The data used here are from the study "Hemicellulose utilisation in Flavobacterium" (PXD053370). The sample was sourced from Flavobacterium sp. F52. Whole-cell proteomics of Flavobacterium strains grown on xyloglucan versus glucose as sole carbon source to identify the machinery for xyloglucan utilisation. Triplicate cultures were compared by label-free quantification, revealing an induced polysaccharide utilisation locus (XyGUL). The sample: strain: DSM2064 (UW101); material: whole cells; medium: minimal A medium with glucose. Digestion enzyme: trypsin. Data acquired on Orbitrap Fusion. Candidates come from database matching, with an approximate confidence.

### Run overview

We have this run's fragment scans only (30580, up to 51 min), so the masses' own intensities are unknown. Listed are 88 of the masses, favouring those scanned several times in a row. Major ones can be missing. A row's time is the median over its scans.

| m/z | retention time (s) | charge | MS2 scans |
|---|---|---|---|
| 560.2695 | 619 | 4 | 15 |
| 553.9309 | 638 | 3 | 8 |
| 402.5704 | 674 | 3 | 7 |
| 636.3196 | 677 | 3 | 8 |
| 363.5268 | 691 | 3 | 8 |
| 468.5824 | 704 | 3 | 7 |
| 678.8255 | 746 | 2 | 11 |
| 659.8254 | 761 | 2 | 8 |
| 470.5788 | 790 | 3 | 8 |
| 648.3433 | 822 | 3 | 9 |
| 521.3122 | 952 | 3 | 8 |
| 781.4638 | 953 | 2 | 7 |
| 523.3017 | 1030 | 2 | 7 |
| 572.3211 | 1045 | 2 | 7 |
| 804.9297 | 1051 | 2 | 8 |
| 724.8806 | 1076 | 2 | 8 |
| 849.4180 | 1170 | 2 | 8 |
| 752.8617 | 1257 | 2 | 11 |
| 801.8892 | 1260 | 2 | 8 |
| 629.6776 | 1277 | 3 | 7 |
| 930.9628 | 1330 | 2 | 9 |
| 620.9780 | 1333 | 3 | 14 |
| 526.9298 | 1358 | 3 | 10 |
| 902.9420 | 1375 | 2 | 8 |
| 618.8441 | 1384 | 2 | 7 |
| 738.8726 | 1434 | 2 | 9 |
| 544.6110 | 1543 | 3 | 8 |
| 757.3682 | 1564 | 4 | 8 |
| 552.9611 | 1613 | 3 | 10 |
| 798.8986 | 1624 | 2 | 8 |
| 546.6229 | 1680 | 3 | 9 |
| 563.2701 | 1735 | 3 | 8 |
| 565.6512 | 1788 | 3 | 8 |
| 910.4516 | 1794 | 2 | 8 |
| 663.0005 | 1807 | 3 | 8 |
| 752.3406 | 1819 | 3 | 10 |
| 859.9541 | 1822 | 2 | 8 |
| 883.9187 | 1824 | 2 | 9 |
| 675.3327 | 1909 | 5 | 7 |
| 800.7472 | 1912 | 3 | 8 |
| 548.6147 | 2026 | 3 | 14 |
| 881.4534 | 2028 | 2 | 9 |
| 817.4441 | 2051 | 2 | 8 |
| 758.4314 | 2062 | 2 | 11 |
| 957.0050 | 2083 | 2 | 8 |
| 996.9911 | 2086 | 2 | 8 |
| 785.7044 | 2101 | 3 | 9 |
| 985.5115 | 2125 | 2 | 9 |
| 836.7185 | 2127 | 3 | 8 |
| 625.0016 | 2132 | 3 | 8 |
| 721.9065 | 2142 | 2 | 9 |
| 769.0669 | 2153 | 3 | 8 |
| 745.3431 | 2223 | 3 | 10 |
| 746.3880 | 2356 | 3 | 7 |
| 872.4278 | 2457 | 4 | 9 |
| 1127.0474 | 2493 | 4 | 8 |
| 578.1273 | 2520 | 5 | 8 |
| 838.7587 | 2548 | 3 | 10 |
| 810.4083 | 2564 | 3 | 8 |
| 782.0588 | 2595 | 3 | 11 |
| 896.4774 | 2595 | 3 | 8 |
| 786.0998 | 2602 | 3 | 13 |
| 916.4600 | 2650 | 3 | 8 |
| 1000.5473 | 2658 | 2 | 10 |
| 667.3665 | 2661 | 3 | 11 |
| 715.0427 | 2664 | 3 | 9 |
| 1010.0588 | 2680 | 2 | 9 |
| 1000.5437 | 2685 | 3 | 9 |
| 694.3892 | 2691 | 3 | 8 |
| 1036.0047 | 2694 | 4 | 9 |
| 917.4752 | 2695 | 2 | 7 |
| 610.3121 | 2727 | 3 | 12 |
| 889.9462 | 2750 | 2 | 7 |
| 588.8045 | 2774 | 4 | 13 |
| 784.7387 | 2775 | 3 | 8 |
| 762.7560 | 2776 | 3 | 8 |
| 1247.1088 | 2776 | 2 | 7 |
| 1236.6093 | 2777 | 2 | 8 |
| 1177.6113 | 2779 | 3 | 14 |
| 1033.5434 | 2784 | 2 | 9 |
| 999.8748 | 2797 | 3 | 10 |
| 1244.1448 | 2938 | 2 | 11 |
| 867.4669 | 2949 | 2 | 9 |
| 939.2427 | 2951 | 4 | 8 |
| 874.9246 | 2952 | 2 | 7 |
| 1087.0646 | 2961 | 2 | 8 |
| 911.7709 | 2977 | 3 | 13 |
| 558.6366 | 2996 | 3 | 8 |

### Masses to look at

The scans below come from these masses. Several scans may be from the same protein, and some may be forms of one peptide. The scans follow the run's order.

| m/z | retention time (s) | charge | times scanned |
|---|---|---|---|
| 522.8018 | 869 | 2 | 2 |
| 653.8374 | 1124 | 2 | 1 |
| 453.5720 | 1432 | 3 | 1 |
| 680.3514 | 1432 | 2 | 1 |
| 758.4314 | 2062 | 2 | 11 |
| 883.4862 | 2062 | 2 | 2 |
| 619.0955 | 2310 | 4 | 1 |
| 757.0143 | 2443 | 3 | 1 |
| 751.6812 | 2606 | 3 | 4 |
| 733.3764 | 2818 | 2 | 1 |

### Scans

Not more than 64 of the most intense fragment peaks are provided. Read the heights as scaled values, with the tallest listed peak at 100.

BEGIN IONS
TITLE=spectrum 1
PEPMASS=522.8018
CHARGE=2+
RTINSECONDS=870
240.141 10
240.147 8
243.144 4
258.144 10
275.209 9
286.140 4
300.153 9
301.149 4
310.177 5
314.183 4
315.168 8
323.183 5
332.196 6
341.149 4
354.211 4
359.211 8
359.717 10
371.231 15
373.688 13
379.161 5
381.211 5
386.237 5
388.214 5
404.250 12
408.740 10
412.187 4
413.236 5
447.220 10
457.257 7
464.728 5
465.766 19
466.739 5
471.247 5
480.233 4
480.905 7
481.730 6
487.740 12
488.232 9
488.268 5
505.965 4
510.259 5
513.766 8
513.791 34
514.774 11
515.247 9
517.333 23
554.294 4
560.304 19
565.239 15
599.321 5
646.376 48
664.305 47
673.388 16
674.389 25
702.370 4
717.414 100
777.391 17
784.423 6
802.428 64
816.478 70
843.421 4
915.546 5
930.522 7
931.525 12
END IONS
Sequence: EVVAEIEKK
Assignment confidence: 0.90
Source protein: Bifunctional aspartokinase/homoserine dehydrogenase 1 (thrA_1, A0AAC9CX52, Flavobacterium anhuiense)
Fragment ions: 717.41 [y6], 816.48 [y7], 646.38 [y5], 513.79 [precursor-H2O^2+], 517.33 [y4], 371.23 [IEK internal], 404.25 [y3], 408.74 [y7^2+], 300.15 [VAE internal], 275.21 [y2], 359.21 [y6^2+], 915.55 [y8], 413.24 [VAEI internal], 310.18 [b3-H2O], 381.21 [b4-H2O], 510.26 [b5-H2O], 386.24 [y3-H2O]

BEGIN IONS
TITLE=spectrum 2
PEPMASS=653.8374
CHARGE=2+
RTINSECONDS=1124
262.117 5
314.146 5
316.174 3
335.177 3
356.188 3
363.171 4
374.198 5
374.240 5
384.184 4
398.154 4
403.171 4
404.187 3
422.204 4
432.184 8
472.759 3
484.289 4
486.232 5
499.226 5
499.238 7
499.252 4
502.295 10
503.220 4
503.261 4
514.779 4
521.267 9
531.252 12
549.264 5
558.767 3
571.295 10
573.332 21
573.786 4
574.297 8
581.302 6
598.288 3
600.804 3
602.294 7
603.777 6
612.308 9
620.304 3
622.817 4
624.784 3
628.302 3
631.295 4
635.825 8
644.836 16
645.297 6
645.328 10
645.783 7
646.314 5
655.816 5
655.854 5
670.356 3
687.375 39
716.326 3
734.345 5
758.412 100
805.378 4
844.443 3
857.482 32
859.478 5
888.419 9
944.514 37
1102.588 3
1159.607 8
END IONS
Sequence: FGGTSVANAQNIK
Assignment confidence: 0.99
Source protein: Bifunctional aspartokinase/homoserine dehydrogenase 1 (thrA_1, A0AAC9CX52, Flavobacterium anhuiense)
Fragment ions: 758.41 [y7], 687.38 [y6], 944.51 [y9], 857.48 [y8], 573.33 [y5], 644.84 [precursor-H2O^2+], 531.25 [b6-H2O], 502.30 [y4], 645.33 [precursor-NH3^2+], 571.30 [y12-H2O^2+], 521.27 [a6], 1159.61 [y12], 432.18 [b5-H2O], 602.29 [b7-H2O], 374.24 [y3], 262.12 [b3], 314.15 [NAQ internal], 734.35 [b8], 549.26 [b6], 805.38 [b9], 484.29 [y4-H2O], 363.17 [b4], 670.36 [y6-NH3], 1102.59 [y11], 716.33 [b8-H2O], 472.76 [y9^2+], 620.30 [b7]

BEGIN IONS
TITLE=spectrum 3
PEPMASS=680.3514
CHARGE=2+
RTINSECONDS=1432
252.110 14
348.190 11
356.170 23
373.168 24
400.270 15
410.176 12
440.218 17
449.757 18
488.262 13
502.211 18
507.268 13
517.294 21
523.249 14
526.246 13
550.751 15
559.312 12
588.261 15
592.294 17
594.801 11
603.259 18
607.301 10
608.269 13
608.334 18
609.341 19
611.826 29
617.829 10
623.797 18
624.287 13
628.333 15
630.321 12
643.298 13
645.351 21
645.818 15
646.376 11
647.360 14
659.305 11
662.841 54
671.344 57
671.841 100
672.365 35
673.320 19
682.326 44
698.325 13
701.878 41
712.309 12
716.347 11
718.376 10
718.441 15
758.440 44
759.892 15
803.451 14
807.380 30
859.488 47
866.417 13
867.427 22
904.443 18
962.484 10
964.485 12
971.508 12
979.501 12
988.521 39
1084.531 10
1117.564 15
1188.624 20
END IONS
Sequence: HNKIEELFNSK at M+1
Assignment confidence: 0.35
Also possible: HN[Deamidated]KIEELFNSK (prob. 0.25); other (prob. 0.40)
A deamidated peptide is hard to tell from a heavier isotope of the unmodified one.
Fragment ions for the leading candidate: 671.84 [precursor-NH3^2+ 13C], 671.34 [precursor-NH3^2+], 867.43 [y7 13C], 609.34 [y5 13C], 608.33 [y5], 252.11 [b2], 866.42 [y7], 979.50 [y8], 962.48 [y8-NH3]

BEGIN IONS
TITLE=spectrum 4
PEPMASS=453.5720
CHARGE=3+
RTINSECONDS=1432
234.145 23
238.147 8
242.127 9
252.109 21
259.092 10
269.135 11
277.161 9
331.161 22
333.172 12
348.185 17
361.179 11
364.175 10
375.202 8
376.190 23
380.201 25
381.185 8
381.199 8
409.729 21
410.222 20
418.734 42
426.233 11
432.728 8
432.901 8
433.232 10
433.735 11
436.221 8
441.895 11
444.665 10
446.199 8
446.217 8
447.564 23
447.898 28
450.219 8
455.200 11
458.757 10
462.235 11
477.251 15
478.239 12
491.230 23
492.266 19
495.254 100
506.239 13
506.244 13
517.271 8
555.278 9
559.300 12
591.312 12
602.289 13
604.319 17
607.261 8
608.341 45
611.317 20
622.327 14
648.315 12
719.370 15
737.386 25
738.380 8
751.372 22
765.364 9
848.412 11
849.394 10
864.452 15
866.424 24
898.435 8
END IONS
Sequence: HNKIEELFNSK
Assignment confidence: 0.99
Fragment ions: 495.25 [y4], 608.34 [y5], 447.90 [precursor-NH3^3+], 380.20 [b3], 737.39 [y6], 866.42 [y7], 447.56 [precursor-H2O^3+], 234.15 [y2], 376.19 [b6^2+], 331.16 [y3-NH3], 751.37 [b6], 252.11 [b2], 611.32 [y10^2+], 604.32 [b5-H2O], 348.19 [y3], 864.45 [b7], 477.25 [y4-H2O], 719.37 [y6-H2O], 622.33 [b5], 478.24 [y4-NH3], 591.31 [y5-NH3], 848.41 [y7-H2O], 462.24 [LFNS internal], 259.09 [EE internal], 849.39 [y7-NH3], 238.15 [b4-H2O^2+], 375.20 [LFN internal], 432.73 [b7^2+]

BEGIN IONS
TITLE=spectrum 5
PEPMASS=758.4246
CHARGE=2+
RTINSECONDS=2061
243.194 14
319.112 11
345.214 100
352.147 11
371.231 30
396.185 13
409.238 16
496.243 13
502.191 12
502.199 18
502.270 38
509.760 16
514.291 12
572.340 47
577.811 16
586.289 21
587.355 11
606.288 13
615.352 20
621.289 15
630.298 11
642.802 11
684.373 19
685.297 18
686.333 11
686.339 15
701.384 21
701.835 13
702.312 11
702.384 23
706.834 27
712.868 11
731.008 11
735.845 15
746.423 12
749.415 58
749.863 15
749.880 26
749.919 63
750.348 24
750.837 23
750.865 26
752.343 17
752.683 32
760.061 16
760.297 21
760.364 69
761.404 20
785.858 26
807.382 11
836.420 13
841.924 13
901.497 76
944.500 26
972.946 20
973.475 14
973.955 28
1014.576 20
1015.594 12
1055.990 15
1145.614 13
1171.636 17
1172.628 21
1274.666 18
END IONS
Sequence: KLEMLSLEGGLPTK
Assignment confidence: 0.99
Fragment ions: 345.21 [y3], 901.50 [y9], 749.92 [precursor-NH3^2+], 749.42 [precursor-H2O^2+], 572.34 [y6], 502.27 [b4], 371.23 [b3], 944.50 [b8], 702.38 [b6], 701.38 [y7], 1014.58 [y10], 615.35 [b5], 684.37 [b6-H2O], 1274.67 [y12], 1171.64 [b11], 577.81 [b11-NH3^2+], 1145.61 [y11], 587.36 [a5]

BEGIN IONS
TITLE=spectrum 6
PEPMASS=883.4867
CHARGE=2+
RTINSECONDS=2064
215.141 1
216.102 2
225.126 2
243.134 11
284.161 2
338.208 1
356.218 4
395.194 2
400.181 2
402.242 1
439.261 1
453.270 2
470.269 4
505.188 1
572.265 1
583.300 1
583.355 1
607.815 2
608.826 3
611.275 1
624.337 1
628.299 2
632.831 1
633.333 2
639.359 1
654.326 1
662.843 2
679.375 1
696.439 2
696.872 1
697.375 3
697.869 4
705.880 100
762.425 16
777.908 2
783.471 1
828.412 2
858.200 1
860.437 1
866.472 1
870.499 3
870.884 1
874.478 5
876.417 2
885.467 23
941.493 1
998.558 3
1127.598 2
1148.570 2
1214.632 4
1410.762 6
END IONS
Sequence: ELIPVSEQSSLLSHVK
Assignment confidence: 0.99
Source protein: Bifunctional aspartokinase/homoserine dehydrogenase 1 (thrA_1, A0AAC9CX52, Flavobacterium anhuiense)
Fragment ions: 705.88 [y13^2+], 762.43 [y14^2+], 243.13 [b2], 1410.76 [y13], 874.48 [precursor-H2O^2+], 1214.63 [y11], 470.27 [y4], 356.22 [b3], 998.56 [y9], 697.38 [y13-NH3^2+], 870.50 [y8], 696.44 [y6], 284.16 [PVS internal], 453.27 [b4], 225.13 [b2-H2O], 1127.60 [y10], 607.82 [y11^2+], 783.47 [y7], 215.14 [a2], 583.36 [y5], 696.87 [y13-H2O^2+], 639.36 [b6], 338.21 [b3-H2O]

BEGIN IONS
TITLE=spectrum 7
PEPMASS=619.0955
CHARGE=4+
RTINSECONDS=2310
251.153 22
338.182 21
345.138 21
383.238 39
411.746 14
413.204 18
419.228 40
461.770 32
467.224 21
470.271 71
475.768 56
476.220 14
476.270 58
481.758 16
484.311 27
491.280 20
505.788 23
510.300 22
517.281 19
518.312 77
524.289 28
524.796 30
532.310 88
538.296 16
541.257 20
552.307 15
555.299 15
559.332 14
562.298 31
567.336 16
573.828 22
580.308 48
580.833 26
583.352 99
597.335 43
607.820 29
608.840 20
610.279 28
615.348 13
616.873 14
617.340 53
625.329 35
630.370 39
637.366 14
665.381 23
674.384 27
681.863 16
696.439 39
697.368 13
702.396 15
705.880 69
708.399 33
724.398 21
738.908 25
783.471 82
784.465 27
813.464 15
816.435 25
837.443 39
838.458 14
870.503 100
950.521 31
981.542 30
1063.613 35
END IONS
Compared with scan 6, this peptide measures about 707.39 Da heavier. The peaks in common include that scan's y4, y5, y6, y7, y8, y11^2+ and y13^2+. Moved by the same mass: scan 6's b2 to 950.52 (b8 here), b3 to 1063.61 (b9 here).
Sequence: HLDTLKELIPVSEQSSLLSHVK
Assignment confidence: 0.99
Source protein: Bifunctional aspartokinase/homoserine dehydrogenase 1 (thrA_1, A0AAC9CX52, Flavobacterium anhuiense)
Fragment ions: 870.50 [y8], 583.35 [y5], 532.31 [b9^2+], 783.47 [y7], 470.27 [y4], 705.88 [y13^2+], 476.27 [b8^2+ 13C], 475.77 [b8^2+], 580.31 [b5], 419.23 [b7^2+], 630.37 [b11^2+], 383.24 [y3], 837.44 [b7], 696.44 [y6], 1063.61 [b9], 708.40 [b6], 950.52 [b8], 562.30 [b5-H2O], 981.54 [y9-NH3], 607.82 [y11^2+], 484.31 [LKEL internal], 580.83 [b10^2+], 665.38 [b12-NH3^2+], 251.15 [b2], 467.22 [b4], 338.18 [a3], 345.14 [SEQ internal], 541.26 [PVSEQ internal], 413.20 [PVSE internal], 555.30 [y10-H2O^2+], 697.37 [y13-NH3^2+]

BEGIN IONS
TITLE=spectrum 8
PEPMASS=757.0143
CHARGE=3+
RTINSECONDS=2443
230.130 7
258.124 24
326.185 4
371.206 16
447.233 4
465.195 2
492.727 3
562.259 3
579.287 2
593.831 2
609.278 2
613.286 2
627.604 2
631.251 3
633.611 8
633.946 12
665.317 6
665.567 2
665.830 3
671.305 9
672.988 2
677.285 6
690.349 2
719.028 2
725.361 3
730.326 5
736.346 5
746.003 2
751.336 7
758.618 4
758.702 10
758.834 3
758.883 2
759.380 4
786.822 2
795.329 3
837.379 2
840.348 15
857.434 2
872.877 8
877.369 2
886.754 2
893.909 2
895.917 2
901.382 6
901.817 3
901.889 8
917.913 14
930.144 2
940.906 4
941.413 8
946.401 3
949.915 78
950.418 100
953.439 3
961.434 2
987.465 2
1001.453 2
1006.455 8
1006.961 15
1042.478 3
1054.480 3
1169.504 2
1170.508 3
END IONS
Sequence: WALPGPMTM[Oxidation]VDTLYDDHYK
Assignment confidence: 0.95
Fragment ions: 950.42 [y16^2+ 13C], 949.92 [y16^2+], 258.12 [b2], 371.21 [b3], 840.35 [y6], 1006.96 [y17^2+ 13C], 917.91 [y16-CH4SO^2+], 633.95 [y16^3+ 13C], 671.31 [y17^3+], 633.61 [y16^3+], 1006.46 [y17^2+], 901.89 [y15^2+ 13C], 941.41 [y16-H2O^2+ 13C], 872.88 [y14^2+], 751.34 [precursor-NH3^3+], 230.13 [a2], 901.38 [y15^2+], 677.29 [y5], 447.23 [y3], 940.91 [y16-H2O^2+], 953.44 [y7], 631.25 [PGPMTM[Oxidation] internal], 562.26 [y4], 1054.48 [y8], 758.83 [y12^2+], 1170.51 [y9 13C], 1001.45 [b9], 1169.50 [y9]

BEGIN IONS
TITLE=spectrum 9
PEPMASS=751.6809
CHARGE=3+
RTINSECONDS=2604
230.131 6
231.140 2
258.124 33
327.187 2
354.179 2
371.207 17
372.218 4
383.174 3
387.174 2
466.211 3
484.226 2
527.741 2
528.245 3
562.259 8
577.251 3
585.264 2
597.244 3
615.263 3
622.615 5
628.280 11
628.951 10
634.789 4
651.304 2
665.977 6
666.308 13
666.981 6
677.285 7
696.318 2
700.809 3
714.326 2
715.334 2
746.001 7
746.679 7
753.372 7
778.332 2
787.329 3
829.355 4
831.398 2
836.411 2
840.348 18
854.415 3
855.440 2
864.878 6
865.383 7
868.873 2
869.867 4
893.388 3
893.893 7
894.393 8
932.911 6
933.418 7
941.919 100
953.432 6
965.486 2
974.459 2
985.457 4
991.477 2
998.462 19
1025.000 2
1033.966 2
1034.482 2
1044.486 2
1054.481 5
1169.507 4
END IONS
Relative to scan 8, this peptide measures about 16.00 Da lighter. The peaks in common include scan 8's b2, b3, y4, y5, y6, y7, y8 and y9. Moved by the same mass, divided by the ion's charge: scan 8's b9 to 985.46, y14^2+ to 864.88, y15^2+ to 893.39, y16^2+ to 941.92, y16^3+ to 628.28.
Sequence: WALPGPMTMVDTLYDDHYK
Assignment confidence: 0.99
Fragment ions: 941.92 [y16^2+], 258.12 [b2], 998.46 [y17^2+], 840.35 [y6], 371.21 [b3], 666.31 [y17^3+ 13C], 628.28 [y16^3+], 894.39 [y15^2+ 13C2], 562.26 [y4], 677.29 [y5], 933.42 [y16-NH3^2+], 753.37 [b7], 865.38 [y14^2+ 13C], 746.00 [precursor-NH3^3+], 893.89 [y15^2+ 13C], 953.43 [y7], 665.98 [y17^3+], 230.13 [a2], 864.88 [y14^2+], 932.91 [y16-H2O^2+], 1054.48 [y8], 1169.51 [y9], 634.79 [y10^2+], 985.46 [b9], 383.17 [PGPM internal], 893.39 [y15^2+], 615.26 [PGPMTM internal], 854.42 [b8], 836.41 [b8-H2O], 1033.97 [y18^2+], 585.26 [y9^2+], 527.74 [y8^2+]

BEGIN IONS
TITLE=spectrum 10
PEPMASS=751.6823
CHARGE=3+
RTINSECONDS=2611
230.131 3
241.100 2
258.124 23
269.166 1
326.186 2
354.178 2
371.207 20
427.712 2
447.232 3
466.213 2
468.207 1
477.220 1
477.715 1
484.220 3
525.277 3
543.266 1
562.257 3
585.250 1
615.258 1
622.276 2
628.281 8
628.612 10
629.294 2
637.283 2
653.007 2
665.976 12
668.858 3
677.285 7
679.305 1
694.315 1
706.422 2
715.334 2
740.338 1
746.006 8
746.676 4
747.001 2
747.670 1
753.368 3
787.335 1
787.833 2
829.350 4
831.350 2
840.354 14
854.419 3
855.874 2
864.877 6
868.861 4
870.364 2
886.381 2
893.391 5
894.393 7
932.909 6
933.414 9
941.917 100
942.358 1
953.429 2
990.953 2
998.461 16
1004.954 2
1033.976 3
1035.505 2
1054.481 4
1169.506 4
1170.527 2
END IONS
The same precursor as scan 9 and at about the same time. Shared peaks include that scan's y9^2+, y14^2+, y15^2+, y16^2+, y16^3+, y17^2+, y17^3+ and y18^2+.
Sequence: WALPGPMTMVDTLYDDHYK
Assignment confidence: 0.99
Fragment ions: 941.92 [y16^2+], 258.12 [b2], 371.21 [b3], 998.46 [y17^2+], 840.35 [y6], 665.98 [y17^3+], 628.61 [y16^3+ 13C], 933.41 [y16-NH3^2+], 746.01 [precursor-NH3^3+], 628.28 [y16^3+], 677.29 [y5], 932.91 [y16-H2O^2+], 864.88 [y14^2+], 893.39 [y15^2+], 1054.48 [y8], 1169.51 [y9], 447.23 [y3], 484.22 [PGPMT internal], 525.28 [b5], 562.26 [y4], 230.13 [a2], 1033.98 [y18^2+], 854.42 [b8], 753.37 [b7], 953.43 [y7], 855.87 [y14-H2O^2+], 477.22 [y7^2+], 615.26 [PGPMTM internal], 585.25 [y9^2+]

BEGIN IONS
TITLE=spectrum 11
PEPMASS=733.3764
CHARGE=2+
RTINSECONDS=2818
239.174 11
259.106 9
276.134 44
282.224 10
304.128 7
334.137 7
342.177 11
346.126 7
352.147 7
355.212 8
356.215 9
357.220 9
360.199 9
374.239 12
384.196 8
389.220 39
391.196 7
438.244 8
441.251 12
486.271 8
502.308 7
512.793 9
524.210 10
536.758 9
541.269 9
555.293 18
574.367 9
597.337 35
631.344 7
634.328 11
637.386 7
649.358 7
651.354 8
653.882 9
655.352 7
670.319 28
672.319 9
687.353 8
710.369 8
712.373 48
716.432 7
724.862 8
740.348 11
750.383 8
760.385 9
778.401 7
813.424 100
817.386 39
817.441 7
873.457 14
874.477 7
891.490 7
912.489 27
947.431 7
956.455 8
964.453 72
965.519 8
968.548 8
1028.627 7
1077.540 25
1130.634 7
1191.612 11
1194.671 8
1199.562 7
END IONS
Sequence: FQLLFFDNFFK
Assignment confidence: 0.99
Fragment ions: 964.45 [y7], 276.13 [b2], 389.22 [b3], 817.39 [y6], 670.32 [y5], 1077.54 [y8], 555.29 [y4], 441.25 [y3], 524.21 [FFDN internal], 259.11 [b2-NH3], 724.86 [precursor-NH3^2+], 502.31 [b4], 947.43 [y7-NH3]

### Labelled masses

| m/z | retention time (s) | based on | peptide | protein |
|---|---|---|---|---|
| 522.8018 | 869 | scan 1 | EVVAEIEKK | Bifunctional aspartokinase/homoserine dehydrogenase 1 (A0AAC9CX52) |
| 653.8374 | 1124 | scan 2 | FGGTSVANAQNIK | Bifunctional aspartokinase/homoserine dehydrogenase 1 (A0AAC9CX52) |
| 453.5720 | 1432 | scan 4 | HNKIEELFNSK | - |
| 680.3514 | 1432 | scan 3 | HNKIEELFNSK at M+1 (only a guess) | - |
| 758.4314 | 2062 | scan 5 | KLEMLSLEGGLPTK | - |
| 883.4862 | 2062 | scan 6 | ELIPVSEQSSLLSHVK | Bifunctional aspartokinase/homoserine dehydrogenase 1 (A0AAC9CX52) |
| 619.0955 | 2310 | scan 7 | HLDTLKELIPVSEQSSLLSHVK | Bifunctional aspartokinase/homoserine dehydrogenase 1 (A0AAC9CX52) |
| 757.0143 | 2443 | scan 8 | WALPGPMTM[Oxidation]VDTLYDDHYK | - |
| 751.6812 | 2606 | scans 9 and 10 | WALPGPMTMVDTLYDDHYK | - |
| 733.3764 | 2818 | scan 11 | FQLLFFDNFFK | - |

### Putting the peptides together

- Scans 1, 2, 6 and 7: 4 peptides of Bifunctional aspartokinase/homoserine dehydrogenase 1 (thrA_1, A0AAC9CX52, Flavobacterium anhuiense). These scans cover residues 6-18 and 63-93 of its 815 residues.